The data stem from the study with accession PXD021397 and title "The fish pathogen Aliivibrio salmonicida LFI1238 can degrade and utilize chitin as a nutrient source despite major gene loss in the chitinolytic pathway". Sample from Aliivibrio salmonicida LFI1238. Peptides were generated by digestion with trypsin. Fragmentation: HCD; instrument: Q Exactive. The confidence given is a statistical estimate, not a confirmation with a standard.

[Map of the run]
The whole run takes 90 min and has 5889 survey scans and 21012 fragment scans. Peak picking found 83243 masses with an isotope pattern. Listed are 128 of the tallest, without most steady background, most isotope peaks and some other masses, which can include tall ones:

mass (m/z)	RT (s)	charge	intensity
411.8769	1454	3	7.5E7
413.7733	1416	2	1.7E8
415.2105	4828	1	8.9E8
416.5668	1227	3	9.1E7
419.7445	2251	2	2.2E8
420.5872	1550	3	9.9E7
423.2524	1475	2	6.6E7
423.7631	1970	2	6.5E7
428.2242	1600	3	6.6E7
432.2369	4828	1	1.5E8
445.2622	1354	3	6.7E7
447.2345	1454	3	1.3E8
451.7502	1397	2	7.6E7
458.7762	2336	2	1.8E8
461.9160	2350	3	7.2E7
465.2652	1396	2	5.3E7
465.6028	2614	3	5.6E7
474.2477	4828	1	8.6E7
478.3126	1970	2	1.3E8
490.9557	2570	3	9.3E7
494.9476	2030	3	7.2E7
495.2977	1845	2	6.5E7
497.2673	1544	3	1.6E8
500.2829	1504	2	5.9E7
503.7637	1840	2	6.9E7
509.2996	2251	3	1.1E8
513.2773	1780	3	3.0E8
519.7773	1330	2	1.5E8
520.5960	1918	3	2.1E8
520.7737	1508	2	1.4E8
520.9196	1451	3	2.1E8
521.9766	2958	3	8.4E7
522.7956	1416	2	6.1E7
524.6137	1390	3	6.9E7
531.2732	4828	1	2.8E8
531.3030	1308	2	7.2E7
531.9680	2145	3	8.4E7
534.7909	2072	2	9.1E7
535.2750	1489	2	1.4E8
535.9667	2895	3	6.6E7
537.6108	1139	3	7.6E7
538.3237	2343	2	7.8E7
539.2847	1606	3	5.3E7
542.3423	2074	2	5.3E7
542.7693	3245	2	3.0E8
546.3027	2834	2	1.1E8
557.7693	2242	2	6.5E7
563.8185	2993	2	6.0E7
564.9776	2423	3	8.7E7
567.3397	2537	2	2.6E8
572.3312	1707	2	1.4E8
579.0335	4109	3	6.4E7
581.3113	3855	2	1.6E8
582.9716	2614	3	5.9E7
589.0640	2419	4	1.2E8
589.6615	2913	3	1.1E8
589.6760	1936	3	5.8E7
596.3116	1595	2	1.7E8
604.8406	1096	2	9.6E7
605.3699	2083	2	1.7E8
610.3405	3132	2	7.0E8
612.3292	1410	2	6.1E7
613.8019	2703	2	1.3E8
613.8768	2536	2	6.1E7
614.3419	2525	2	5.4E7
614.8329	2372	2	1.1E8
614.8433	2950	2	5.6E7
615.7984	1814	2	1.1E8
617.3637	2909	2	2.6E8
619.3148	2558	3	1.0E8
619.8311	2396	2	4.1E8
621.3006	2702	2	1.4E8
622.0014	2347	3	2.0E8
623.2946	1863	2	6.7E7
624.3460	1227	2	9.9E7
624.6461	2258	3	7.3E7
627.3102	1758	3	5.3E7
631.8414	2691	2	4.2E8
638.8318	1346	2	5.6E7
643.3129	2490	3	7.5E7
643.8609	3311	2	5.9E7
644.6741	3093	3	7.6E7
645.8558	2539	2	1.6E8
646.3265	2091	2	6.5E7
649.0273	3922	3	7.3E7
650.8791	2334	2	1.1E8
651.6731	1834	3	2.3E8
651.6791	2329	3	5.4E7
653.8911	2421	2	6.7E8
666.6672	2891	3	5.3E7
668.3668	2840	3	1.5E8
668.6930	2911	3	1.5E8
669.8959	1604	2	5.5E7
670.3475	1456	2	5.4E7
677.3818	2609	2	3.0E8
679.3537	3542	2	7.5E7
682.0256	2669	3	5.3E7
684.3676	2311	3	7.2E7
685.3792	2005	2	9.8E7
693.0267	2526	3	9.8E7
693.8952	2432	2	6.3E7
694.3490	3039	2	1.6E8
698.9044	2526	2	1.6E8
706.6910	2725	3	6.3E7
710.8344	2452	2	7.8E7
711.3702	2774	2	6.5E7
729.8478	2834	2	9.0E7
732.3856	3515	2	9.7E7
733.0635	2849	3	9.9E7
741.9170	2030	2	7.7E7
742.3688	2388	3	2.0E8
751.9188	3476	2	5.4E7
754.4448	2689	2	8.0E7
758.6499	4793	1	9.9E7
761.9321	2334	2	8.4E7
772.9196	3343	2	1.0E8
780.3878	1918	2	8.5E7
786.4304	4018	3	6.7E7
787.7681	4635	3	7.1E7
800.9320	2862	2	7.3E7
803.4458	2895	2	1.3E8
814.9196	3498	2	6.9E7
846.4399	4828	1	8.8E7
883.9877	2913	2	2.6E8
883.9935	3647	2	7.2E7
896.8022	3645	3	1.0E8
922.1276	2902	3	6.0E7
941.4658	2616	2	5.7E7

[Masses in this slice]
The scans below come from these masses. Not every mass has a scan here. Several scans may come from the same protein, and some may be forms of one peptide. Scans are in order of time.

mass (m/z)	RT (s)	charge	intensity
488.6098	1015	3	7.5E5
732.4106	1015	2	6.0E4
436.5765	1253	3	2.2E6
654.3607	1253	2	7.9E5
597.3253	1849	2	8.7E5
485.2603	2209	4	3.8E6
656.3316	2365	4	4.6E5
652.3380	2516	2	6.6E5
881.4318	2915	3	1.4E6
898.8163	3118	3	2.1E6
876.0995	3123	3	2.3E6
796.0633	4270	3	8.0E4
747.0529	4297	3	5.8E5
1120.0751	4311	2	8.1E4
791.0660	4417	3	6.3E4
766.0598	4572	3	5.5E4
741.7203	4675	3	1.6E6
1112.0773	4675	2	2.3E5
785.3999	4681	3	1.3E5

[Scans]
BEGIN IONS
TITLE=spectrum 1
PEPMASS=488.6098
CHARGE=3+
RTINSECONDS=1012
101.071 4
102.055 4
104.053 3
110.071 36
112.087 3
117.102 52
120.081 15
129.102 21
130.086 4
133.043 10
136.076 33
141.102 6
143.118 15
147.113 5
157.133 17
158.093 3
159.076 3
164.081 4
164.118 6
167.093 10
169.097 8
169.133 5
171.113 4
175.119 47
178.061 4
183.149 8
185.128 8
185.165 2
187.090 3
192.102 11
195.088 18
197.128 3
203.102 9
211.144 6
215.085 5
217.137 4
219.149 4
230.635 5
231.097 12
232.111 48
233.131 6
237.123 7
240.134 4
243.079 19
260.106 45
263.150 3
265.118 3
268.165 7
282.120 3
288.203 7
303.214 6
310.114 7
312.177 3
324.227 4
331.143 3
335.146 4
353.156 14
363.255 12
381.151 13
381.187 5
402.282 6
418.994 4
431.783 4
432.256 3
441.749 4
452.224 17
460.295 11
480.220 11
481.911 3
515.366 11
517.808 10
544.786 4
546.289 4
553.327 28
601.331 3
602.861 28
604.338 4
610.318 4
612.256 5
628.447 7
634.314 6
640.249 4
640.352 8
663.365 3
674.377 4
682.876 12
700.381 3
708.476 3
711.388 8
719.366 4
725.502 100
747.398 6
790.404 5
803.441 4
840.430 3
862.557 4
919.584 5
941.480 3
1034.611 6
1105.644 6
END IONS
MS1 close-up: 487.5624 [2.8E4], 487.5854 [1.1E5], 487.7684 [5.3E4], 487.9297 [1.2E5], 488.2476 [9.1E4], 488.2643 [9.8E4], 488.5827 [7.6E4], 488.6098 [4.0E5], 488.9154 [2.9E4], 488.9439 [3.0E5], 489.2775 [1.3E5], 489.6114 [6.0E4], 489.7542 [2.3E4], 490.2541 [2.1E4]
Fragment matches: 110.07 [imm(H)]; 112.09 [imm(R-NH3)]; 133.04 [imm(C(cam))]; 143.12 [internal-VA-CO]; 158.09 [y(1)-NH3]; 167.09 [internal-GH-CO]; 171.11 [internal-VA]; 175.12 [y(1)]; 183.15 [internal-PL-CO]; 195.09 [internal-GH]; 211.14 [internal-PL]; 232.11 [a(2)]; 260.11 [b(2)]; 303.21 [y(2)]; 310.11 [internal-DGH]; 324.23 [internal-PLL]; 331.14 [internal-C(cam)VA]; 363.26 [y(6)++]; 381.15 [internal-ADGH]; 402.28 [y(3)]; 431.78 [y(7)++]; 460.30 [y(8)++]; 515.37 [y(4)]; 517.81 [y(9)++]; 553.33 [y(10)++]; 602.86 [y(11)++]; 628.45 [y(5)]; 682.88 [y(12)++]; 708.48 [y(6)-NH3]; 725.50 [y(6)]; 862.56 [y(7)]; 919.58 [y(8)]; 1034.61 [y(9)]; 1105.64 [y(10)]
Peptide: VC(cam)VADGHPLLVKR
Probability correct: 0.99
Likely also present: YTGSITEAGGTIHR (3+), giving 265.12 [b(2)]; 312.18 [y(2)]; 640.35 [y(6)]; 711.39 [y(7)]; 840.43 [y(8)]; 941.48 [y(9)]

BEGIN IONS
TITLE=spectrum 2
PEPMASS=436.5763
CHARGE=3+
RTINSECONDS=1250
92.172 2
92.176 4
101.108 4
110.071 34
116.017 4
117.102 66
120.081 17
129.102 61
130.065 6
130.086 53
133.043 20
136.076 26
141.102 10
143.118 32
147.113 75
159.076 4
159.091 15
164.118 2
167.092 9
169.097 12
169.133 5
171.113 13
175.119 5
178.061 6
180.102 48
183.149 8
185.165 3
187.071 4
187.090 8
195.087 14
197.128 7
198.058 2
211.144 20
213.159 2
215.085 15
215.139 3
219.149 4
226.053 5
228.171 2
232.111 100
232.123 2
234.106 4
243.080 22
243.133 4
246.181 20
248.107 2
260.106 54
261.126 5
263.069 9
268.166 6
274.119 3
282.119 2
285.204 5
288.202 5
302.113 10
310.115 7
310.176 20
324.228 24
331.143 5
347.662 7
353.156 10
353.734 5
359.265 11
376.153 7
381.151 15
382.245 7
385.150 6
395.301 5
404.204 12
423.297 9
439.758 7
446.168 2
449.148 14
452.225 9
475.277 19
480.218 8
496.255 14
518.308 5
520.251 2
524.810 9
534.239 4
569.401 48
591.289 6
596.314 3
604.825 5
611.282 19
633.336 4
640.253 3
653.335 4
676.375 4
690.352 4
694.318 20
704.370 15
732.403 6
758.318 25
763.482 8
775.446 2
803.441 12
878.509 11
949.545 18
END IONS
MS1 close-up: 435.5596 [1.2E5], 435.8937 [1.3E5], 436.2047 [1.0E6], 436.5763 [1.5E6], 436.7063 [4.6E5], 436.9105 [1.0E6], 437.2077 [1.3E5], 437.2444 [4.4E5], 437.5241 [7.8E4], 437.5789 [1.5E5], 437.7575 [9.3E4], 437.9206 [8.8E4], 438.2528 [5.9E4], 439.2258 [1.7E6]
Compared with scan 1, the neutral mass is about 156.10 Da lighter. Shared peaks include scan 1's b(2). Moved by the same mass, divided by the ion's charge: that scan's y(2) to 147.11 (y(1) here), y(3) to 246.18 (y(2) here), y(4) to 359.27 (y(3) here), y(6) to 569.40 (y(5) here), y(6)++ to 285.20 (y(5)++ here).
Fragment matches: 101.11 [imm(K)]; 110.07 [imm(H)]; 129.10 [y(1)-H2O]; 130.09 [y(1)-NH3]; 133.04 [imm(C(cam))]; 147.11 [y(1)]; 228.17 [y(2)-H2O]; 232.11 [a(2)]; 246.18 [y(2)]; 260.11 [b(2)]; 285.20 [y(5)++]; 310.12 [internal-DGH]; 324.23 [internal-PLL]; 331.14 [internal-C(cam)VA]; 353.73 [y(6)++]; 359.27 [y(3)]; 381.15 [internal-ADGH]; 382.25 [y(7)++]; 423.30 [internal-PLLV]; 439.76 [y(8)++]; 446.17 [internal-C(cam)VAD]; 475.28 [y(9)++]; 524.81 [y(10)++]; 569.40 [y(5)]; 596.31 [y(11)-NH3++]; 604.83 [y(11)++]; 763.48 [y(7)]; 878.51 [y(8)]; 949.55 [y(9)]
Peptide: VC(cam)VADGHPLLVK
Probability correct: 0.99

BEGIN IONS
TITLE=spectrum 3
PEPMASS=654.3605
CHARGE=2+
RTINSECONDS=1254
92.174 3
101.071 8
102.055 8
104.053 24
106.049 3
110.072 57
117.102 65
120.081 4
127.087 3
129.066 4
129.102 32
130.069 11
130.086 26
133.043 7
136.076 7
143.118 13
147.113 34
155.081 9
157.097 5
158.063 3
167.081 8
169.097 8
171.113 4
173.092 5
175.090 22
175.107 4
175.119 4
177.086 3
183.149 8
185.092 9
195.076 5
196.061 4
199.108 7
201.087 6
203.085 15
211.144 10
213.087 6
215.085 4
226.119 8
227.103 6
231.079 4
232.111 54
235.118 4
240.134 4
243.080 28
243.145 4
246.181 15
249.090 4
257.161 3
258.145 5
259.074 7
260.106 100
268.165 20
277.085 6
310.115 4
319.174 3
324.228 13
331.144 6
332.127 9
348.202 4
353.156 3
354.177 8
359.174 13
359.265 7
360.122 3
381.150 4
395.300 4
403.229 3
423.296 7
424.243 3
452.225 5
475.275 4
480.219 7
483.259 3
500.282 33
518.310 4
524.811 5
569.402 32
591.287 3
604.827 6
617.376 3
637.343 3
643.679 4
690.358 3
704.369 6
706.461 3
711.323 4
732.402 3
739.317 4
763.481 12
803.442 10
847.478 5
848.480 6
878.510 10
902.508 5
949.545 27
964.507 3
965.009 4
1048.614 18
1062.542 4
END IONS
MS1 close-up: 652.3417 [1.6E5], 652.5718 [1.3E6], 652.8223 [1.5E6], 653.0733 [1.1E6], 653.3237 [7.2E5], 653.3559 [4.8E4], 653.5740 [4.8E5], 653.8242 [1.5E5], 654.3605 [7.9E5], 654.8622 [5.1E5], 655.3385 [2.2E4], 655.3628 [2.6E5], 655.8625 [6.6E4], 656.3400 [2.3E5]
Same neutral mass as scan 2, at another charge and at about the same time. Shared peaks include that scan's y(3), y(5), y(7), y(8), y(9), y(9)++, y(10)++ and y(11)++.
Fragment matches: 110.07 [imm(H)]; 129.10 [y(1)-H2O]; 130.09 [y(1)-NH3]; 133.04 [imm(C(cam))]; 143.12 [internal-VA-CO]; 147.11 [y(1)]; 171.11 [internal-VA]; 183.15 [internal-PL-CO]; 211.14 [internal-PL]; 232.11 [a(2)]; 235.12 [internal-HP]; 246.18 [y(2)]; 260.11 [b(2)]; 310.12 [internal-DGH]; 324.23 [internal-PLL]; 331.14 [internal-C(cam)VA]; 348.20 [internal-HPL]; 359.17 [b(3)]; 359.27 [y(3)]; 381.15 [internal-ADGH]; 423.30 [internal-PLLV]; 475.28 [y(9)++]; 524.81 [y(10)++]; 569.40 [y(5)]; 604.83 [y(11)++]; 706.46 [y(6)]; 711.32 [a(7)]; 739.32 [b(7)]; 763.48 [y(7)]; 878.51 [y(8)]; 949.55 [y(9)]; 1048.61 [y(10)]; 1062.54 [b(10)]
Peptide: VC(cam)VADGHPLLVK
Probability correct: 0.99

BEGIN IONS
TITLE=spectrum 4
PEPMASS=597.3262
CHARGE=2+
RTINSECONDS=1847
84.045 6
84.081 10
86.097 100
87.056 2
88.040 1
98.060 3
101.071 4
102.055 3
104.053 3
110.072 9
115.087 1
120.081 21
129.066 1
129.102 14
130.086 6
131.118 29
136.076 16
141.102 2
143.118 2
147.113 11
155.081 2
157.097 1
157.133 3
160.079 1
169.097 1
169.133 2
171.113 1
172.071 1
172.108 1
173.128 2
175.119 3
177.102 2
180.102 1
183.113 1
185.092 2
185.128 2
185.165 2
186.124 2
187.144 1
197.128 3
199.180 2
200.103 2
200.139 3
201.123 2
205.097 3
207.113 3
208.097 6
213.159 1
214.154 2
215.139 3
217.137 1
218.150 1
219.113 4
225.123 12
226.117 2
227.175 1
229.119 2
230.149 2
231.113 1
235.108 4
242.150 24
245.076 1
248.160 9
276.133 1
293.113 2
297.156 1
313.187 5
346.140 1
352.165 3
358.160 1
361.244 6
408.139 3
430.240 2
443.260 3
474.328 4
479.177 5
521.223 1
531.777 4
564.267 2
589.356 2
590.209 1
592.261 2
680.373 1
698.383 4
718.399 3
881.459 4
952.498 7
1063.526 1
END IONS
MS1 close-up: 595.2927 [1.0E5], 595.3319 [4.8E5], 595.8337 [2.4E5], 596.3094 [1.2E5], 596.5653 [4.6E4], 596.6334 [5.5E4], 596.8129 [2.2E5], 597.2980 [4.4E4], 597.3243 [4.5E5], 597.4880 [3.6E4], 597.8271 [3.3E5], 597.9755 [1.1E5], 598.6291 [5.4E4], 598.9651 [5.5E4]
Fragment matches: 84.05 [imm(E-H2O)]; 84.08 [imm(K-NH3)]; 86.10 [imm(L/I)]; 88.04 [imm(D)]; 101.07 [imm(Q)]; 102.06 [imm(E)]; 129.10 [y(1)-H2O]; 130.09 [y(1)-NH3]; 136.08 [imm(Y)]; 147.11 [y(1)]; 172.11 [internal-QA-CO]; 187.14 [internal-LT-CO]; 197.13 [internal-LT-H2O]; 199.18 [internal-IL-CO]; 200.10 [internal-QA]; 201.12 [internal-DI-CO]; 207.11 [internal-AY-CO]; 214.15 [a(2)]; 215.14 [internal-LT]; 225.12 [b(2)-NH3]; 227.18 [internal-IL]; 229.12 [internal-DI]; 230.15 [y(2)-H2O]; 235.11 [internal-AY]; 242.15 [b(2)]; 245.08 [internal-ED]; 248.16 [y(2)]; 293.11 [internal-YE]; 313.19 [b(3)]; 358.16 [internal-EDI]; 361.24 [y(3)]; 408.14 [internal-YED]; 474.33 [y(4)]; 479.18 [internal-AYED]; 521.22 [internal-YEDI]; 531.78 [y(9)-H2O++]; 589.36 [y(5)]; 718.40 [y(6)]; 881.46 [y(7)]; 952.50 [y(8)]; 1063.53 [y(9)-NH3]
Peptide: LQAYEDILTK
Probability correct: 0.99

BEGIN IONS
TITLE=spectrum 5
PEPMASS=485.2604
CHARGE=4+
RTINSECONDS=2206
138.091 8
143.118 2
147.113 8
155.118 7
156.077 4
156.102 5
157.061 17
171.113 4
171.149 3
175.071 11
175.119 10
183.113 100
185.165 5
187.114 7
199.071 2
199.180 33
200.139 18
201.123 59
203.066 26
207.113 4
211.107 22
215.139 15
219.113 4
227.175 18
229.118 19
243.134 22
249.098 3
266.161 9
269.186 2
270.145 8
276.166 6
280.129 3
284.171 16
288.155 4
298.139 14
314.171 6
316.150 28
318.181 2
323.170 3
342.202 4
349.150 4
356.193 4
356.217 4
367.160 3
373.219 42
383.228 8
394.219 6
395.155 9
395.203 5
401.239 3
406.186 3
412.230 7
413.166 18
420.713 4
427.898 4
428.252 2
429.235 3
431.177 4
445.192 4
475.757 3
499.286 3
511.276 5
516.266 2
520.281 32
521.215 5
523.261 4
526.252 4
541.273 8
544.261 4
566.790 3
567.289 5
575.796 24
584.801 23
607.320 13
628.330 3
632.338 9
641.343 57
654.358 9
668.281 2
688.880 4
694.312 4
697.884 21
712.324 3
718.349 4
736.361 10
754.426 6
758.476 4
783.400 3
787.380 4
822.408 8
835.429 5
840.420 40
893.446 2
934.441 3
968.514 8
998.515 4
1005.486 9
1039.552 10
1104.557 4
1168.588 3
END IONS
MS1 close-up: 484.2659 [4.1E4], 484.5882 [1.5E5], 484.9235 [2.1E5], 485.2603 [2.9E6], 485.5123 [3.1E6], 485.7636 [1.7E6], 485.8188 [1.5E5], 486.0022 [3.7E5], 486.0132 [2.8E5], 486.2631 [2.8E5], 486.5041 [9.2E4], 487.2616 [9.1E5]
Fragment matches: 147.11 [y(1)]; 175.07 [internal-SD-CO]; 199.18 [internal-LI-CO]; 200.14 [internal-AK]; 201.12 [a(2)]; 203.07 [internal-SD]; 211.11 [b(2)-H2O]; 215.14 [internal-LE-CO]; 227.18 [internal-LI]; 229.12 [b(2)]; 243.13 [internal-LE]; 266.16 [y(2)-H2O]; 284.17 [y(2)]; 288.16 [a(3)]; 298.14 [b(3)-H2O]; 314.17 [internal-LEA]; 316.15 [b(3)]; 342.20 [internal-DLI]; 356.22 [internal-ILE]; 394.22 [y(3)-H2O]; 395.20 [y(3)-NH3]; 412.23 [y(3)]; 413.17 [b(4)-H2O]; 420.71 [y(7)++]; 427.90 [y(11)+++]; 428.25 [internal-KGEL]; 429.24 [internal-SDLI]; 431.18 [b(4)]; 475.76 [y(8)-H2O++]; 511.28 [y(9)-H2O++]; 516.27 [a(5)]; 520.28 [y(9)++]; 523.26 [y(4)-H2O]; 526.25 [b(5)-H2O]; 541.27 [y(4)]; 544.26 [b(5)]; 575.80 [y(10)-H2O++]; 584.80 [y(10)++]; 632.34 [y(11)-H2O++]; 641.34 [y(11)++]; 654.36 [y(5)]; 688.88 [y(12)-H2O++]; 697.88 [y(12)++]; 754.43 [y(13)++]; 783.40 [y(6)]; 822.41 [y(7)-H2O]; 840.42 [y(7)]; 968.51 [y(8)]; 1039.55 [y(9)]; 1168.59 [y(10)]
Peptide: EVSDLILEAKGELEQHK
Probability correct: 0.99

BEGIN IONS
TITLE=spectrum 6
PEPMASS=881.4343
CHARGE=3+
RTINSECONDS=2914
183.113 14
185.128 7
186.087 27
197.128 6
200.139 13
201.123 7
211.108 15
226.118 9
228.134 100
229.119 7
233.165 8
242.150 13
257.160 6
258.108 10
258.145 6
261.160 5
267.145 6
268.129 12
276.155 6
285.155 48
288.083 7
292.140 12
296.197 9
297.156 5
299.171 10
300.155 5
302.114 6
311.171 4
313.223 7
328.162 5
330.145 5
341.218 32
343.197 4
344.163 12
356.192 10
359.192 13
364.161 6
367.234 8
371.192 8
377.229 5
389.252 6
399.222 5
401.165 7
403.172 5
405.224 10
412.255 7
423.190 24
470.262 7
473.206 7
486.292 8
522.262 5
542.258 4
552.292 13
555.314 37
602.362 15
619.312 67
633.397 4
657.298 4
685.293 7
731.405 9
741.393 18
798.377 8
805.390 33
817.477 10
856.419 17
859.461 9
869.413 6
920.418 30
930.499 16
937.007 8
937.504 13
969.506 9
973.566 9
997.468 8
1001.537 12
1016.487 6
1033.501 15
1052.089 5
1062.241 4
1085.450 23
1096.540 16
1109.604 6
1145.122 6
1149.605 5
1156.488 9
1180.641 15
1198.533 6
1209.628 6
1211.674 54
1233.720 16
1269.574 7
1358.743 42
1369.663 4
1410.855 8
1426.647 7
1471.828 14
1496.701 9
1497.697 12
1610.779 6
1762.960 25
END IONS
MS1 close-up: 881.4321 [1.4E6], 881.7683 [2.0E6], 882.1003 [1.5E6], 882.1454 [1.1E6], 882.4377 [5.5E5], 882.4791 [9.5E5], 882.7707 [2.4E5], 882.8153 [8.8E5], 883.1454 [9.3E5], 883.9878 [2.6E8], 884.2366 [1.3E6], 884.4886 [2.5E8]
Fragment matches: 200.14 [a(2)]; 211.11 [b(2)-NH3]; 228.13 [b(2)]; 258.15 [y(2)-H2O]; 276.16 [y(2)]; 288.08 [internal-GDD]; 299.17 [internal-NIA]; 313.22 [a(3)]; 341.22 [b(3)]; 344.16 [internal-PVM(ox)]; 359.19 [y(3)-CH4SO]; 364.16 [internal-PEH]; 401.17 [internal-IGDD]; 412.26 [b(4)]; 423.19 [y(3)]; 473.21 [internal-PVM(ox)E]; 522.26 [y(4)]; 555.31 [y(5)-CH4SO]; 619.31 [y(5)]; 685.29 [internal-PEHTGY]; 741.39 [y(6)-CH4SO]; 805.39 [y(6)]; 856.42 [y(7)-CH4SO]; 920.42 [y(7)]; 969.51 [y(8)-CH4SO]; 1033.50 [y(8)]; 1096.54 [b(10)]; 1209.63 [b(11)]; 1369.66 [y(12)-CH4SO]; 1496.70 [b(14)]; 1497.70 [b(14) iso1]
Peptide: LNIAPEHTGYIGDDLIDWPVM(ox)EK
Probability correct: 0.99
Likely also present: NAVAADLVQPGHIFPLAAQEGGVLTR (3+), giving 186.09 [b(2)]; 285.16 [b(3)]; 356.19 [b(4)]; 389.25 [y(3)]; 542.26 [b(6)]; 602.36 [y(6)]; 731.41 [y(7)]; 859.46 [y(8)]; 930.50 [y(9)]; 1001.54 [y(10)]; 1211.67 [y(12)]; 1358.74 [y(13)]; 1471.83 [y(14)]; 1762.96 [y(17)]

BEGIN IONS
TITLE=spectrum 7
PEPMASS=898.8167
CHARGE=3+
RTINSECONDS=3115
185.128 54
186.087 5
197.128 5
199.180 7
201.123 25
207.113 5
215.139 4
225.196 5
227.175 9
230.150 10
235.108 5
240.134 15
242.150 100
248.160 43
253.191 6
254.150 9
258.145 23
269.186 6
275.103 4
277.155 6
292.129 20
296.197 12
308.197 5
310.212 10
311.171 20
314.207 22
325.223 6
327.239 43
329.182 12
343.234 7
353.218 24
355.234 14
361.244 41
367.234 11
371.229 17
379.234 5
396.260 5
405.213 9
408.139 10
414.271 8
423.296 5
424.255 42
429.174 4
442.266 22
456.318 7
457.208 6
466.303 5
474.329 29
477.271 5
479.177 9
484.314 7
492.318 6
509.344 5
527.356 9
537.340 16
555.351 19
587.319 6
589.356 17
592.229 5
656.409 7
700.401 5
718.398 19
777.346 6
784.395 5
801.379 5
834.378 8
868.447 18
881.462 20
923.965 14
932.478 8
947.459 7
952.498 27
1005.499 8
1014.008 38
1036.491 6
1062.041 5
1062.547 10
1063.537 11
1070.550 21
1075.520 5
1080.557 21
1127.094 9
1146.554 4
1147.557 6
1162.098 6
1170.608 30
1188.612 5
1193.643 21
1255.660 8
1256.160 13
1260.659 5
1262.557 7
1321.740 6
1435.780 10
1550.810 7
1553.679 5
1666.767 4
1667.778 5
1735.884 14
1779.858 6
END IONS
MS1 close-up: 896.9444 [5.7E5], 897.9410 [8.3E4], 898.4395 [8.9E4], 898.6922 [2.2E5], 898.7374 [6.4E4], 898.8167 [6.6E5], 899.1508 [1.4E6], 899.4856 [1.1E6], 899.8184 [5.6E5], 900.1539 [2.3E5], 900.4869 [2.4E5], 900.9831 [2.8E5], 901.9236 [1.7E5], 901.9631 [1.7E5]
Relative to scan 4, the neutral mass is about 1500.79 Da heavier. Shared peaks include that scan's y(2), y(3), y(4), y(5), y(6), y(7) and y(8).
Fragment matches: 185.13 [b(2)]; 186.09 [internal-QG]; 197.13 [internal-LT-H2O]; 199.18 [internal-LI-CO]; 201.12 [internal-IS]; 207.11 [internal-AY-CO]; 215.14 [internal-LT]; 227.18 [internal-LI]; 230.15 [y(2)-H2O]; 235.11 [internal-AY]; 240.13 [internal-GIS-H2O]; 242.15 [b(3)]; 248.16 [y(2)]; 258.15 [internal-GIS]; 277.16 [internal-IY]; 292.13 [internal-YQ]; 296.20 [internal-ISL-H2O]; 314.21 [internal-ISL]; 327.24 [a(4)]; 343.23 [y(3)-H2O]; 355.23 [b(4)]; 361.24 [y(3)]; 371.23 [internal-LGIS]; 405.21 [internal-IYQ]; 408.14 [internal-YED]; 414.27 [a(5)]; 424.26 [b(5)-H2O]; 429.17 [internal-QGQD]; 442.27 [b(5)]; 456.32 [y(4)-H2O]; 474.33 [y(4)]; 477.27 [internal-SLIY]; 479.18 [internal-AYED]; 527.36 [a(6)]; 537.34 [b(6)-H2O]; 555.35 [b(6)]; 589.36 [y(5)]; 718.40 [y(6)]; 868.45 [y(15)++]; 881.46 [y(7)]; 923.97 [y(16)-NH3++]; 932.48 [y(16)++]; 952.50 [y(8)]; 1005.50 [y(17)-NH3++]; 1014.01 [y(17)++]; 1062.04 [y(18)-NH3++]; 1062.55 [y(9)-H2O]; 1063.54 [y(9)-NH3]; 1070.55 [y(18)++]; 1080.56 [y(9)]; 1127.09 [y(19)++]; 1162.10 [y(20)-NH3++]; 1170.61 [y(20)++]; 1193.64 [y(10)]; 1255.66 [y(22)++]; 1256.16 [y(22)++ iso1]; 1321.74 [y(11)]; 1435.78 [y(12)]; 1550.81 [y(13)]; 1735.88 [y(15)]
Peptide: ALGISLIYQGQDNKLQAYEDILTK
Probability correct: 0.99

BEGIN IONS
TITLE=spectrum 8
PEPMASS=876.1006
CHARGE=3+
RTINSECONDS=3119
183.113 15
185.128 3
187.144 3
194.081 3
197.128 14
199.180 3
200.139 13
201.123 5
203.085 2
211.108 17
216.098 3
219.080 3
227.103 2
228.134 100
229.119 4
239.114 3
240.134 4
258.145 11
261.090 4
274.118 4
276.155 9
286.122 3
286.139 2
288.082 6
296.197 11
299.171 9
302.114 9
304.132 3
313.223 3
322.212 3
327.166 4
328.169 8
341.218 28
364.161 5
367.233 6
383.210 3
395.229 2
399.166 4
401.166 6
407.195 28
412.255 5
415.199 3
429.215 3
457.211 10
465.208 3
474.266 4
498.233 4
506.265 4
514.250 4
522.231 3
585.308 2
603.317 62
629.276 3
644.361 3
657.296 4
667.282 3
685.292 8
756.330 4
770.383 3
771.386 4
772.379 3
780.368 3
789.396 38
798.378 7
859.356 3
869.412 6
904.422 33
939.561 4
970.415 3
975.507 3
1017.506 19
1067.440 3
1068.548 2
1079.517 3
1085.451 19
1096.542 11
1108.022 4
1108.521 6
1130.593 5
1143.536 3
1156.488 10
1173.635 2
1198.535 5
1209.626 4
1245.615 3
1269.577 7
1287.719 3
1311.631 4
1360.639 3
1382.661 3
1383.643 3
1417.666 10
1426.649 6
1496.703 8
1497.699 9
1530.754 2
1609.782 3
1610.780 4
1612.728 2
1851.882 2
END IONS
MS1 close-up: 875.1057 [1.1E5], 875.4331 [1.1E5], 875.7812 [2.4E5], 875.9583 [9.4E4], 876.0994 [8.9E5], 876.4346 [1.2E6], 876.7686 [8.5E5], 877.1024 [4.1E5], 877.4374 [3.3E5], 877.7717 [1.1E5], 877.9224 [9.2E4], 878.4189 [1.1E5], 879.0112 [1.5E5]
Compared with scan 6, the neutral mass is about 16.00 Da lighter. Shared peaks include scan 6's b(2), b(3), b(4), b(10), b(11), b(14) and y(2). Shifted by that mass: that scan's y(3) to 407.20, y(4) to 506.27, y(5) to 603.32, y(6) to 789.40, y(7) to 904.42.
Fragment matches: 185.13 [internal-IA]; 197.13 [internal-PV]; 200.14 [a(2)]; 201.12 [internal-DL-CO]; 211.11 [b(2)-NH3]; 227.10 [internal-PE]; 228.13 [b(2)]; 229.12 [internal-DL]; 239.11 [internal-HT]; 258.15 [y(2)-H2O]; 261.09 [internal-ME]; 274.12 [internal-DW-CO]; 276.16 [y(2)]; 286.14 [internal-IGD]; 288.08 [internal-GDD]; 299.17 [internal-NIA]; 302.11 [internal-DW]; 313.22 [a(3)]; 328.17 [internal-PVM]; 341.22 [b(3)]; 364.16 [internal-PEH]; 383.21 [internal-WPV]; 395.23 [b(4)-NH3]; 399.17 [internal-DWP]; 401.17 [internal-IGDD]; 407.20 [y(3)]; 412.26 [b(4)]; 415.20 [internal-IDW]; 457.21 [internal-PVME]; 465.21 [internal-PEHT]; 498.23 [internal-DWPV]; 506.27 [y(4)]; 514.25 [internal-WPVM]; 522.23 [internal-PEHTG]; 585.31 [y(5)-H2O]; 603.32 [y(5)]; 685.29 [internal-PEHTGY]; 771.39 [y(6)-H2O]; 789.40 [y(6)]; 904.42 [y(7)]; 1017.51 [y(8)]; 1068.55 [a(10)]; 1079.52 [b(10)-NH3]; 1096.54 [b(10)]; 1108.02 [y(19)++]; 1108.52 [y(19)++ iso1]; 1130.59 [y(9)]; 1143.54 [y(20)++]; 1209.63 [b(11)]; 1245.62 [y(10)]; 1360.64 [y(11)]; 1417.67 [y(12)]; 1496.70 [b(14)]; 1497.70 [b(14) iso1]; 1530.75 [y(13)]; 1609.78 [b(15)]; 1610.78 [b(15) iso1]; 1851.88 [y(16)]
Peptide: LNIAPEHTGYIGDDLIDWPVMEK
Probability correct: 0.99

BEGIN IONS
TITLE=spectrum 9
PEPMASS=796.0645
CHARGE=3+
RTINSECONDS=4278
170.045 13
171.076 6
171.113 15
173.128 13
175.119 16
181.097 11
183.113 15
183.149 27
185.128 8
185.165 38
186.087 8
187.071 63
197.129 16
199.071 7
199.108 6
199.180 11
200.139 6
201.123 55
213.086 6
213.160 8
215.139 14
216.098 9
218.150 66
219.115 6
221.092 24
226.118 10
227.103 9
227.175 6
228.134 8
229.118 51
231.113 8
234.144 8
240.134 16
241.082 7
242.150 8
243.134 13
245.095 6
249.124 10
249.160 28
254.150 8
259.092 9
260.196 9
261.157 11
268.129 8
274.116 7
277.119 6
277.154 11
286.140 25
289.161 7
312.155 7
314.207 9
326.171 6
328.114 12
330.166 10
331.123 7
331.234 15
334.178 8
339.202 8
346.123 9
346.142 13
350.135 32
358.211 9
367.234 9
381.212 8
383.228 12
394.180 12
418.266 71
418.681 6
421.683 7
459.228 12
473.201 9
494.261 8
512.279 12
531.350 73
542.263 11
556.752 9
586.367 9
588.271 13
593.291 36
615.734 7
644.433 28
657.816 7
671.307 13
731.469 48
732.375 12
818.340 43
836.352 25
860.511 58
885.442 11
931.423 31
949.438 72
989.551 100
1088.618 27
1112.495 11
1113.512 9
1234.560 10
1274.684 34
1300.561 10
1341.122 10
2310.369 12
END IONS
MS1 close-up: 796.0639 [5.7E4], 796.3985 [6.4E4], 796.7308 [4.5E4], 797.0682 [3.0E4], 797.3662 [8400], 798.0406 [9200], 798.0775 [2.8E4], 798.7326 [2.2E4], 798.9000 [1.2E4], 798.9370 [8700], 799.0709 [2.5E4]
Fragment matches: 171.11 [internal-PT-CO]; 181.10 [b(2)-CH4SO]; 185.13 [internal-IA]; 187.07 [internal-GE]; 197.13 [internal-TL-H2O]; 199.11 [internal-PT]; 199.18 [internal-IL-CO]; 200.14 [y(2)-H2O]; 201.12 [y(2)-NH3]; 215.14 [internal-TL]; 218.15 [y(2)]; 221.09 [internal-YG]; 227.18 [internal-IL]; 229.12 [internal-EV]; 241.08 [internal-EE-H2O]; 243.13 [internal-IE]; 245.10 [b(2)]; 249.16 [internal-LY-CO]; 259.09 [internal-EE]; 268.13 [internal-GEV-H2O]; 277.15 [internal-LY]; 286.14 [internal-GEV]; 312.16 [internal-ESI-H2O]; 314.21 [y(3)-NH3]; 328.11 [internal-EES-H2O]; 330.17 [internal-ESI]; 331.23 [y(3)]; 334.18 [internal-LYG]; 346.12 [internal-EES]; 346.14 [b(3)]; 350.14 [internal-YGE]; 418.27 [y(4)]; 459.23 [internal-PTM(ox)I]; 531.35 [y(5)]; 542.26 [b(5)-CH4SO]; 588.27 [internal-PTM(ox)IE]; 644.43 [y(6)]; 671.31 [b(6)-CH4SO]; 731.47 [y(7)]; 818.34 [b(7)-H2O]; 836.35 [b(7)]; 860.51 [y(8)]; 885.44 [b(8)-CH4SO]; 931.42 [b(8)-H2O]; 949.44 [b(8)]; 989.55 [y(9)]; 1088.62 [y(10)]; 1112.50 [b(9)]; 1234.56 [b(11)-CH4SO]; 1274.68 [y(12)]
Peptide: M(ox)PTM(ox)IETLYGEVEESILSIAK
Probability correct: 0.98

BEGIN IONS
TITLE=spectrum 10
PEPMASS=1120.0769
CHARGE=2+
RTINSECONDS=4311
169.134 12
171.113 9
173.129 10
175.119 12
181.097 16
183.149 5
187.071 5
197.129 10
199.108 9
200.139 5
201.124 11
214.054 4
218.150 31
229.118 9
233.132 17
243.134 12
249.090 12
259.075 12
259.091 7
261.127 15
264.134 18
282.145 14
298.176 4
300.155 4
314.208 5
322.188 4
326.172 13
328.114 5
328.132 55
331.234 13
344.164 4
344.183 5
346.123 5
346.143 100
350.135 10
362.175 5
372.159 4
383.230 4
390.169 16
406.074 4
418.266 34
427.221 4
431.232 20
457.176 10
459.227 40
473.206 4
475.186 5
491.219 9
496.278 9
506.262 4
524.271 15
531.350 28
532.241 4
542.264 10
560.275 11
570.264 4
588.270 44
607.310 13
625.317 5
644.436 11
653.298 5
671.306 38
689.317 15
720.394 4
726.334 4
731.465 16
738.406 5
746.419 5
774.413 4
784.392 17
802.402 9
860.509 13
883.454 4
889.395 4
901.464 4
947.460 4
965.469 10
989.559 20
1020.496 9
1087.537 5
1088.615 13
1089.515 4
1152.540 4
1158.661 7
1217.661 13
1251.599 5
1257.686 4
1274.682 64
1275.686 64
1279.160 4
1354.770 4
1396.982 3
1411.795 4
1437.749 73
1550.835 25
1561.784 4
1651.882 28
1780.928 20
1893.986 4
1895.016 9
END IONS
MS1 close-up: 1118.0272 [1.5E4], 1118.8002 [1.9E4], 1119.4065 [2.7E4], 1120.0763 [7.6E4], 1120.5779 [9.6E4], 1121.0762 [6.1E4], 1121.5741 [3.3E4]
Relative to scan 9, the neutral mass is about 147.03 Da lighter. The peaks in common include that scan's y(4), y(5), y(6), y(7), y(8), y(9), y(10) and y(12). Moved by the same mass: that scan's b(3) to 199.11 (b(2) here), b(7) to 689.32 (b(6) here), b(8) to 802.40 (b(7) here), b(9) to 965.47 (b(8) here).
Fragment matches: 171.11 [a(2)]; 181.10 [b(2)-H2O]; 187.07 [internal-GE]; 199.11 [b(2)]; 200.14 [y(2)-H2O]; 201.12 [y(2)-NH3]; 218.15 [y(2)]; 229.12 [internal-EV]; 233.13 [internal-M(ox)I-CO]; 243.13 [internal-IE]; 249.09 [internal-TM(ox)]; 259.09 [internal-EE]; 261.13 [internal-M(ox)I]; 282.15 [b(3)-CH4SO]; 314.21 [y(3)-NH3]; 326.17 [internal-IET-H2O]; 328.11 [internal-EES-H2O]; 328.13 [b(3)-H2O]; 331.23 [y(3)]; 344.16 [internal-TM(ox)I-H2O]; 344.18 [internal-IET]; 346.12 [internal-EES]; 346.14 [b(3)]; 350.14 [internal-YGE]; 362.18 [internal-TM(ox)I]; 372.16 [internal-M(ox)IE-H2O]; 390.17 [internal-M(ox)IE]; 418.27 [y(4)]; 431.23 [a(4)]; 459.23 [b(4)]; 491.22 [internal-TM(ox)IE]; 524.27 [b(5)-CH4SO]; 531.35 [y(5)]; 560.28 [a(5)]; 570.26 [b(5)-H2O]; 588.27 [b(5)]; 625.32 [b(6)-CH4SO]; 644.44 [y(6)]; 671.31 [b(6)-H2O]; 689.32 [b(6)]; 731.47 [y(7)]; 738.41 [b(7)-CH4SO]; 784.39 [b(7)-H2O]; 802.40 [b(7)]; 860.51 [y(8)]; 901.46 [b(8)-CH4SO]; 947.46 [b(8)-H2O]; 965.47 [b(8)]; 989.56 [y(9)]; 1087.54 [b(10)-CH4SO]; 1088.62 [y(10)]; 1217.66 [y(11)]; 1274.68 [y(12)]; 1275.69 [y(12) iso1]; 1437.75 [y(13)]; 1550.84 [y(14)]; 1651.88 [y(15)]; 1780.93 [y(16)]
Peptide: PTM(ox)IETLYGEVEESILSIAK
Probability correct: 0.99

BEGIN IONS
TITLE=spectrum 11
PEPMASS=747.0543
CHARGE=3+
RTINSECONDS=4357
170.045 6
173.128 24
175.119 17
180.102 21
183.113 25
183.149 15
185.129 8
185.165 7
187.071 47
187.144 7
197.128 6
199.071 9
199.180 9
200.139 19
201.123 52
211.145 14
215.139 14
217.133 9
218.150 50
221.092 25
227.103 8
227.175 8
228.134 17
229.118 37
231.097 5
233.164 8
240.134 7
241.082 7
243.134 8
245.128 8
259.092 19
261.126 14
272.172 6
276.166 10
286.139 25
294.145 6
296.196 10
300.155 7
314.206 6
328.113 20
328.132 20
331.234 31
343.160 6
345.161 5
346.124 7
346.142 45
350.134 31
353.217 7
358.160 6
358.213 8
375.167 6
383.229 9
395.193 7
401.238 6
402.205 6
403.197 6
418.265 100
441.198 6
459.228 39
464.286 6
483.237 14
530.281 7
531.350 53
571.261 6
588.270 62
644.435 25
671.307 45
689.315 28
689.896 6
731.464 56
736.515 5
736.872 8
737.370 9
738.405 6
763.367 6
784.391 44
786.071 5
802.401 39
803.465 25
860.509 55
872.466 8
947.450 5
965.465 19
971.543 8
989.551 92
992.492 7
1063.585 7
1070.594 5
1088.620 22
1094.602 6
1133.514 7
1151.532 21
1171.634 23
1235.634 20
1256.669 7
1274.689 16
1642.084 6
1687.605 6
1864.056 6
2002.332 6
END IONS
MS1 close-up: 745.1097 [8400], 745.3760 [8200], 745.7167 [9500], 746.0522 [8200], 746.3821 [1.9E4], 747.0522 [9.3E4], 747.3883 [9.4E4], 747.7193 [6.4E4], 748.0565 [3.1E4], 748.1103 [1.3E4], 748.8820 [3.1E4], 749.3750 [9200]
Same neutral mass as scan 10, at another charge. The peaks in common include scan 10's y(4), y(5), y(6), y(7), y(8), y(9), y(10) and y(12).
Fragment matches: 185.13 [internal-IA]; 187.07 [internal-GE]; 187.14 [internal-TL-CO]; 197.13 [internal-TL-H2O]; 199.18 [internal-IL-CO]; 200.14 [y(2)-H2O]; 201.12 [y(2)-NH3]; 215.14 [internal-TL]; 218.15 [y(2)]; 221.09 [internal-YG]; 227.18 [internal-IL]; 229.12 [internal-EV]; 231.10 [internal-ET]; 241.08 [internal-EE-H2O]; 243.13 [internal-IE]; 259.09 [internal-EE]; 261.13 [internal-M(ox)I]; 286.14 [internal-GEV]; 314.21 [y(3)-NH3]; 328.11 [internal-EES-H2O]; 328.13 [b(3)-H2O]; 331.23 [y(3)]; 346.12 [internal-EES]; 346.14 [b(3)]; 350.13 [internal-YGE]; 358.16 [internal-EVE]; 401.24 [y(4)-NH3]; 418.27 [y(4)]; 459.23 [b(4)]; 531.35 [y(5)]; 588.27 [b(5)]; 644.44 [y(6)]; 671.31 [b(6)-H2O]; 689.32 [b(6)]; 731.46 [y(7)]; 738.41 [b(7)-CH4SO]; 784.39 [b(7)-H2O]; 802.40 [b(7)]; 860.51 [y(8)]; 947.45 [b(8)-H2O]; 965.47 [b(8)]; 971.54 [y(9)-H2O]; 989.55 [y(9)]; 1088.62 [y(10)]; 1133.51 [b(10)-H2O]; 1151.53 [b(10)]; 1256.67 [y(12)-H2O]; 1274.69 [y(12)]
Peptide: PTM(ox)IETLYGEVEESILSIAK
Probability correct: 0.99

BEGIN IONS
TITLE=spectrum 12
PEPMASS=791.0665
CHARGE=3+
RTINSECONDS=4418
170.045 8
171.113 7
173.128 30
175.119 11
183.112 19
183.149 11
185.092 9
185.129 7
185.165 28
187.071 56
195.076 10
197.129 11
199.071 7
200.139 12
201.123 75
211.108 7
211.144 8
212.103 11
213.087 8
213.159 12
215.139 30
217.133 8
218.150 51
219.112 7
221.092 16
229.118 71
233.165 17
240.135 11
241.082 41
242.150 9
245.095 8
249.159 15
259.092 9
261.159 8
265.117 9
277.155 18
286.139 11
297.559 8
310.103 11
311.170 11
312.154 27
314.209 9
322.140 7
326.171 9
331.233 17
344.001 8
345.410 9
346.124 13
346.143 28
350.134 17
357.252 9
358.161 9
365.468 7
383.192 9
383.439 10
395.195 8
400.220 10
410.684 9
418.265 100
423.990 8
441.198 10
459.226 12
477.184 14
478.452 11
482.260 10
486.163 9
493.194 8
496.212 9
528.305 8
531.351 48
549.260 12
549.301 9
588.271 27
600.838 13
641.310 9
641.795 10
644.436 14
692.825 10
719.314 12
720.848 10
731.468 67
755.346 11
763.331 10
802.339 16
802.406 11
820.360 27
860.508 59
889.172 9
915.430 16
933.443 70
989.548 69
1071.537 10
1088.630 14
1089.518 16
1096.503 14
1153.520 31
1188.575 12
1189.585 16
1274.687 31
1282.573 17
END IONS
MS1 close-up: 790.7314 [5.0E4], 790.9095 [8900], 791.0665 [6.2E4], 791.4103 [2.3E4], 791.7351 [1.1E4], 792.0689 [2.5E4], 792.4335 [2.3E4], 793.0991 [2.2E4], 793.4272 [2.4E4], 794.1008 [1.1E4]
Fragment matches: 185.13 [internal-IA]; 187.07 [internal-GE]; 197.13 [internal-TL-H2O]; 200.14 [y(2)-H2O]; 201.12 [y(2)-NH3]; 211.11 [internal-EV-H2O]; 215.14 [internal-TL]; 218.15 [y(2)]; 221.09 [internal-YG]; 229.12 [internal-EV]; 241.08 [internal-EE-H2O]; 245.10 [b(2)]; 249.16 [internal-LY-CO]; 259.09 [internal-EE]; 277.16 [internal-LY]; 286.14 [internal-GEV]; 314.21 [y(3)-NH3]; 331.23 [y(3)]; 346.12 [internal-EES]; 346.14 [b(3)]; 350.13 [internal-YGE]; 358.16 [internal-EVE]; 418.27 [y(4)]; 477.18 [b(4)]; 531.35 [y(5)]; 644.44 [y(6)]; 719.31 [b(6)]; 731.47 [y(7)]; 802.34 [b(7)-H2O]; 820.36 [b(7)]; 860.51 [y(8)]; 915.43 [b(8)-H2O]; 933.44 [b(8)]; 989.55 [y(9)]; 1088.63 [y(10)]; 1096.50 [b(9)]; 1153.52 [b(10)]; 1274.69 [y(12)]; 1282.57 [b(11)]
Peptide: M(ox)PTMIETLYGEVEESILSIAK picked at isotope +1
Probability correct: 0.98

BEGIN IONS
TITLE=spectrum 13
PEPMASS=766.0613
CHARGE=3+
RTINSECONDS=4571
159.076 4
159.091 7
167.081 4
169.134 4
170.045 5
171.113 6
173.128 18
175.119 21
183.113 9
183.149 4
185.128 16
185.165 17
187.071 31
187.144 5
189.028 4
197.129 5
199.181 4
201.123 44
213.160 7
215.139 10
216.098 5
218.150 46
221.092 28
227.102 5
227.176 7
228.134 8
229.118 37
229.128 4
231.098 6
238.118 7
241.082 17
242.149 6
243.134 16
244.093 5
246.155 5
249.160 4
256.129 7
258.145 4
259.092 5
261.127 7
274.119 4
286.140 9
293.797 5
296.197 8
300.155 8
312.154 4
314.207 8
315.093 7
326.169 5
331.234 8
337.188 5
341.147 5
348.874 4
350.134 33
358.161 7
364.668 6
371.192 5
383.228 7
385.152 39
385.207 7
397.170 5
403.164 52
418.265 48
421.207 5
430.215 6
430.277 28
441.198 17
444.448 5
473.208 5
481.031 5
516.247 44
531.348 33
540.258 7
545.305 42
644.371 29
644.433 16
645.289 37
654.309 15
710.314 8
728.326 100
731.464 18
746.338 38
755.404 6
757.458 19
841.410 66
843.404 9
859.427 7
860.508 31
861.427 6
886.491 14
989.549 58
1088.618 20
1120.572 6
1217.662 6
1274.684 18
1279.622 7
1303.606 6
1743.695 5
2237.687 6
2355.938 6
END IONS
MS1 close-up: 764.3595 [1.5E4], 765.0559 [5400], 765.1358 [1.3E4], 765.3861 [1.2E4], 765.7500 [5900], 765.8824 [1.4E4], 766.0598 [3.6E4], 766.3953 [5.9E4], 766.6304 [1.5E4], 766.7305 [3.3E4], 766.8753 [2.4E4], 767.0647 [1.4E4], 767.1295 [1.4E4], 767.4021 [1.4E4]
Compared with scan 11, this peptide measures about 57.02 Da heavier. The peaks in common include that scan's y(4), y(5), y(6), y(7), y(8), y(9), y(10) and y(12). Shifted by that mass: scan 11's b(3) to 403.16, b(4) to 516.25, b(5) to 645.29, b(6) to 746.34, b(7) to 859.43.
Fragment matches: 159.08 [internal-GE-CO]; 185.13 [internal-IA]; 187.07 [internal-GE]; 187.14 [internal-TL-CO]; 197.13 [internal-TL-H2O]; 199.18 [internal-IL-CO]; 201.12 [y(2)-NH3]; 215.14 [internal-TL]; 218.15 [y(2)]; 221.09 [internal-YG]; 227.18 [internal-IL]; 228.13 [a(2)]; 229.12 [internal-EV]; 231.10 [internal-ET]; 238.12 [b(2)-H2O]; 241.08 [internal-EE-H2O]; 243.13 [internal-IE]; 256.13 [b(2)]; 259.09 [internal-EE]; 261.13 [internal-M(ox)I]; 286.14 [internal-GEV]; 314.21 [y(3)-NH3]; 331.23 [y(3)]; 350.13 [internal-YGE]; 358.16 [internal-EVE]; 385.15 [b(3)-H2O]; 403.16 [b(3)]; 418.27 [y(4)]; 516.25 [b(4)]; 531.35 [y(5)]; 644.43 [y(6)]; 645.29 [b(5)]; 728.33 [b(6)-H2O]; 731.46 [y(7)]; 746.34 [b(6)]; 841.41 [b(7)-H2O]; 859.43 [b(7)]; 860.51 [y(8)]; 989.55 [y(9)]; 1088.62 [y(10)]; 1217.66 [y(11)]; 1274.68 [y(12)]
Peptide: (cam)-PTM(ox)IETLYGEVEESILSIAK
Probability correct: 0.75

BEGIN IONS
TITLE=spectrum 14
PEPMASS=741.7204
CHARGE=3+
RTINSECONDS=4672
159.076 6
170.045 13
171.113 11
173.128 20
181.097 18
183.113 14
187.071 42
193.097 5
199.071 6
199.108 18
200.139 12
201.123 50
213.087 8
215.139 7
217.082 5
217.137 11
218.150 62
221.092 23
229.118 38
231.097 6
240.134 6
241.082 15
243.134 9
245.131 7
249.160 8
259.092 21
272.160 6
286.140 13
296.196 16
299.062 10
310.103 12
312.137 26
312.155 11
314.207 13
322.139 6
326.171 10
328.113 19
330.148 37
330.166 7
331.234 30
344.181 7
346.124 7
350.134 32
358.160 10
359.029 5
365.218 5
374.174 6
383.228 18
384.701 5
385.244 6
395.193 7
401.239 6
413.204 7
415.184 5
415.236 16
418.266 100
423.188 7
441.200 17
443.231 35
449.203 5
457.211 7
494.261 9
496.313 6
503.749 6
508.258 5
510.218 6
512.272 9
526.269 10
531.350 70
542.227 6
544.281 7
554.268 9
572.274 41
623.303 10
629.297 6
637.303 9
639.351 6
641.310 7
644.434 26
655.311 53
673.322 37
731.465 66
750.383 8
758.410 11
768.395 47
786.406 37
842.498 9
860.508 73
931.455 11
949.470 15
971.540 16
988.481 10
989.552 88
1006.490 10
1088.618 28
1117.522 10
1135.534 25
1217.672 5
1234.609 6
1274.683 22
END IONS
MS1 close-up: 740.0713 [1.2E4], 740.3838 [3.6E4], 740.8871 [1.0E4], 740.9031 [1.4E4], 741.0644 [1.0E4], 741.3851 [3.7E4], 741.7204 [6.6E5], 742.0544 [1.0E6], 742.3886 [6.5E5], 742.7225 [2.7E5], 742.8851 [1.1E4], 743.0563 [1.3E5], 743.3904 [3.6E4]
Relative to scan 10, this peptide measures about 16.00 Da lighter. Shared peaks include scan 10's y(5), y(6), y(7), y(8), y(9), y(10), y(11) and y(12). Shifted by that mass: that scan's b(3) to 330.15, b(4) to 443.23, b(5) to 572.27, b(6) to 673.32, b(7) to 786.41.
Fragment matches: 159.08 [internal-GE-CO]; 171.11 [a(2)]; 181.10 [b(2)-H2O]; 187.07 [internal-GE]; 193.10 [internal-YG-CO]; 199.07 [internal-ES-H2O]; 199.11 [b(2)]; 200.14 [y(2)-H2O]; 201.12 [y(2)-NH3]; 213.09 [internal-ET-H2O]; 215.14 [internal-TL]; 217.08 [internal-ES]; 217.14 [internal-MI-CO]; 218.15 [y(2)]; 221.09 [internal-YG]; 229.12 [internal-EV]; 231.10 [internal-ET]; 241.08 [internal-EE-H2O]; 243.13 [internal-IE]; 245.13 [internal-MI]; 259.09 [internal-EE]; 272.16 [internal-SIA]; 286.14 [internal-GEV]; 312.14 [b(3)-H2O]; 312.16 [internal-ESI-H2O]; 314.21 [y(3)-NH3]; 326.17 [internal-IET-H2O]; 328.11 [internal-EES-H2O]; 330.15 [b(3)]; 330.17 [internal-ESI]; 331.23 [y(3)]; 344.18 [internal-IET]; 346.12 [internal-EES]; 350.13 [internal-YGE]; 358.16 [internal-EVE]; 374.17 [internal-MIE]; 385.24 [internal-LSIA]; 401.24 [y(4)-NH3]; 415.18 [internal-GEVE]; 415.24 [a(4)]; 418.27 [y(4)]; 443.23 [b(4)]; 449.20 [internal-YGEV]; 531.35 [y(5)]; 544.28 [a(5)]; 554.27 [b(5)-H2O]; 572.27 [b(5)]; 644.43 [y(6)]; 655.31 [b(6)-H2O]; 673.32 [b(6)]; 731.47 [y(7)]; 758.41 [a(7)]; 768.40 [b(7)-H2O]; 786.41 [b(7)]; 842.50 [y(8)-H2O]; 860.51 [y(8)]; 931.46 [b(8)-H2O]; 949.47 [b(8)]; 971.54 [y(9)-H2O]; 988.48 [b(9)-H2O]; 989.55 [y(9)]; 1006.49 [b(9)]; 1088.62 [y(10)]; 1117.52 [b(10)-H2O]; 1135.53 [b(10)]; 1217.67 [y(11)]; 1234.61 [b(11)]; 1274.68 [y(12)]
Peptide: PTMIETLYGEVEESILSIAK
Probability correct: 0.99

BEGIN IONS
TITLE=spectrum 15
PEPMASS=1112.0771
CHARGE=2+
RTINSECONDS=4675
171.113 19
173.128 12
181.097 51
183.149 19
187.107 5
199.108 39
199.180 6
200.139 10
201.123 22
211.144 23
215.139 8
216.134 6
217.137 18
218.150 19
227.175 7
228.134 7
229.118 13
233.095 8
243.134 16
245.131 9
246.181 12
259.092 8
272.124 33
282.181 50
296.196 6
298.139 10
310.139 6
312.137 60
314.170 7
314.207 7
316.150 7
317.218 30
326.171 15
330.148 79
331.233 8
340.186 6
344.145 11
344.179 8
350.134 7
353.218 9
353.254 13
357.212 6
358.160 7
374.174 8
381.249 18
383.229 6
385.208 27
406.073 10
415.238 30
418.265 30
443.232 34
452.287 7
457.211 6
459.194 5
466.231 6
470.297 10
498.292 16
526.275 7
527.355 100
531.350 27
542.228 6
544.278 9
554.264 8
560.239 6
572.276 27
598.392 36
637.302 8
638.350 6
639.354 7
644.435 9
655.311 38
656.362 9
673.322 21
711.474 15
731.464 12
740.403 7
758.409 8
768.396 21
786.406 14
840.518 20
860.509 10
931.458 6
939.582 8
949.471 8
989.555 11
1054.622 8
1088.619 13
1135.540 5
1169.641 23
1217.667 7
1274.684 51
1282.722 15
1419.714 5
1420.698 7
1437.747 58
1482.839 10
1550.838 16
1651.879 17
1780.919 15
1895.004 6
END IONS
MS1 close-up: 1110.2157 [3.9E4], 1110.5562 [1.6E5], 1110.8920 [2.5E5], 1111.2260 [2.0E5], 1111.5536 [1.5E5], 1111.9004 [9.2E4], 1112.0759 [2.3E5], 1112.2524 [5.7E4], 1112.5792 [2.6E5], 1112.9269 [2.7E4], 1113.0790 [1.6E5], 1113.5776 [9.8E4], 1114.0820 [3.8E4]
Same neutral mass as scan 14, in a different charge state and at about the same time. The peaks in common include scan 14's y(5), y(6), y(7), y(8), y(9), y(10), y(11) and y(12).
Fragment matches: 171.11 [a(2)]; 181.10 [b(2)-H2O]; 199.11 [b(2)]; 199.18 [internal-IL-CO]; 200.14 [y(2)-H2O]; 201.12 [y(2)-NH3]; 215.14 [internal-TL]; 217.14 [internal-MI-CO]; 218.15 [y(2)]; 227.18 [internal-IL]; 229.12 [internal-EV]; 233.10 [internal-TM]; 243.13 [internal-IE]; 245.13 [internal-MI]; 259.09 [internal-EE]; 312.14 [b(3)-H2O]; 314.21 [y(3)-NH3]; 326.17 [internal-IET-H2O]; 330.15 [b(3)]; 331.23 [y(3)]; 344.18 [internal-IET]; 350.13 [internal-YGE]; 358.16 [internal-EVE]; 374.17 [internal-MIE]; 415.24 [a(4)]; 418.27 [y(4)]; 443.23 [b(4)]; 531.35 [y(5)]; 544.28 [a(5)]; 554.26 [b(5)-H2O]; 572.28 [b(5)]; 644.44 [y(6)]; 655.31 [b(6)-H2O]; 673.32 [b(6)]; 731.46 [y(7)]; 758.41 [a(7)]; 768.40 [b(7)-H2O]; 786.41 [b(7)]; 860.51 [y(8)]; 931.46 [b(8)-H2O]; 949.47 [b(8)]; 989.56 [y(9)]; 1088.62 [y(10)]; 1135.54 [b(10)]; 1217.67 [y(11)]; 1274.68 [y(12)]; 1437.75 [y(13)]; 1550.84 [y(14)]; 1651.88 [y(15)]; 1780.92 [y(16)]
Peptide: PTMIETLYGEVEESILSIAK
Probability correct: 0.99
Likely also present: AAELLGTM(ox)QGGYNIDSLVSLLDDVELAPIAVK (3+), giving 246.18 [y(2)]; 272.12 [b(3)]; 317.22 [y(3)]; 385.21 [b(4)]; 498.29 [b(5)]; 527.36 [y(5)]; 598.39 [y(6)]; 656.36 [b(7)]; 711.47 [y(7)]; 840.52 [y(8)]; 939.58 [y(9)]; 1169.64 [y(11)]; 1282.72 [y(12)]; 1482.84 [y(14)]

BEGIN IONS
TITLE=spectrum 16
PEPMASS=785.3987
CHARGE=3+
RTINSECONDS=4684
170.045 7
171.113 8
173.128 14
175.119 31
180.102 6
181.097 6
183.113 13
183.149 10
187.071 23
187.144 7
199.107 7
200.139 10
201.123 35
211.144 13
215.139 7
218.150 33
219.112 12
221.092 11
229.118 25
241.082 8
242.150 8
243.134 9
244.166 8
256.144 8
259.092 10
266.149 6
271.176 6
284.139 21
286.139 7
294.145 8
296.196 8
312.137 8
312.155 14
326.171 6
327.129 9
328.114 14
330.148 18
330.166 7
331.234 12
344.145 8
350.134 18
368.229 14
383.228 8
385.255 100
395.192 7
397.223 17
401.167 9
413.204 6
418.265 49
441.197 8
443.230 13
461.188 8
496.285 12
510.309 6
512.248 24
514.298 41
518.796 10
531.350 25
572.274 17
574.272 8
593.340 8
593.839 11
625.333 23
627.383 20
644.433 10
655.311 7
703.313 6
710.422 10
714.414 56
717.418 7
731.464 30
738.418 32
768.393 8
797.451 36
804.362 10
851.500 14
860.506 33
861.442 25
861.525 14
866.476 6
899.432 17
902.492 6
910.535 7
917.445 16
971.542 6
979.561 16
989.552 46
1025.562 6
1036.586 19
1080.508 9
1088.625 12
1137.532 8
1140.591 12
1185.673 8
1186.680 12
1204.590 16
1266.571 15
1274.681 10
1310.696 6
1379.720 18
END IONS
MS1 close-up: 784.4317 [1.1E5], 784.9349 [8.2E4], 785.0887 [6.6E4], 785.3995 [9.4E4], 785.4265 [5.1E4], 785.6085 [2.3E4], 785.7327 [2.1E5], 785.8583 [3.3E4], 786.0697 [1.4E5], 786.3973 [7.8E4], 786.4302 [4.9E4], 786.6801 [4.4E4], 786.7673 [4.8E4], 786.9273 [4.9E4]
Against scan 9, the neutral mass is about 32.00 Da lighter. The peaks in common include that scan's y(4), y(5), y(6), y(7), y(8), y(9), y(10) and y(12). Shifted by that mass: scan 9's b(7) to 804.36, b(8) to 917.45, b(9) to 1080.51.
Fragment matches: 200.14 [y(2)-H2O]; 201.12 [y(2)-NH3]; 218.15 [y(2)]; 286.14 [internal-GEV]; 312.14 [b(3)-H2O]; 312.16 [internal-ESI-H2O]; 330.15 [b(3)]; 330.17 [internal-ESI]; 331.23 [y(3)]; 350.13 [internal-YGE]; 418.27 [y(4)]; 443.23 [internal-PTMI]; 461.19 [b(4)]; 531.35 [y(5)]; 572.27 [internal-PTMIE]; 574.27 [b(5)]; 644.43 [y(6)]; 703.31 [b(6)]; 731.46 [y(7)]; 804.36 [b(7)]; 860.51 [y(8)]; 899.43 [b(8)-H2O]; 917.45 [b(8)]; 971.54 [y(9)-H2O]; 989.55 [y(9)]; 1080.51 [b(9)]; 1088.63 [y(10)]; 1137.53 [b(10)]; 1266.57 [b(11)]; 1274.68 [y(12)]
Peptide: MPTMIETLYGEVEESILSIAK
Probability correct: 0.99

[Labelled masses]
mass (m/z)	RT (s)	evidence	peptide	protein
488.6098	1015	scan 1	VC(cam)VADGHPLLVKR	kdsC
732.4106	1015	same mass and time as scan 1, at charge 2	VC(cam)VADGHPLLVKR	kdsC
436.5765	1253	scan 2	VC(cam)VADGHPLLVK	kdsC
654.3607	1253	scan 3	VC(cam)VADGHPLLVK	kdsC
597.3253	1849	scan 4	LQAYEDILTK	kdsC
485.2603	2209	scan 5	EVSDLILEAKGELEQHK	kdsC
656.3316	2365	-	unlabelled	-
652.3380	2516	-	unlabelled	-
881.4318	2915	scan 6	LNIAPEHTGYIGDDLIDWPVM(ox)EK	kdsC
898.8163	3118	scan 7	ALGISLIYQGQDNKLQAYEDILTK	kdsC
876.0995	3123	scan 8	LNIAPEHTGYIGDDLIDWPVMEK	kdsC
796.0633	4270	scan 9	M(ox)PTM(ox)IETLYGEVEESILSIAK	kdsC
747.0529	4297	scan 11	PTM(ox)IETLYGEVEESILSIAK	kdsC
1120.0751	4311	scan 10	PTM(ox)IETLYGEVEESILSIAK	kdsC
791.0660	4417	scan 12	M(ox)PTMIETLYGEVEESILSIAK picked at isotope +1	kdsC
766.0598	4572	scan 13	(cam)-PTM(ox)IETLYGEVEESILSIAK (uncertain)	kdsC, if the peptide is right
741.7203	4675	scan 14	PTMIETLYGEVEESILSIAK	kdsC
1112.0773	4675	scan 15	PTMIETLYGEVEESILSIAK	kdsC
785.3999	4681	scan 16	MPTMIETLYGEVEESILSIAK	kdsC

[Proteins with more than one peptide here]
- Scans 1, 2, 3, 4, 5, 6, 7, 8, 9, 10, 11, 12, 14, 15 and 16: 8 peptides of 3-deoxy-D-manno-octulosonate 8-phosphate phosphatase KdsC (kdsC, B6EMA6). These scans cover residues 1-21, 86-132, 137-149 and 165-181 of its 185 residues. Scan 13 may belong here too.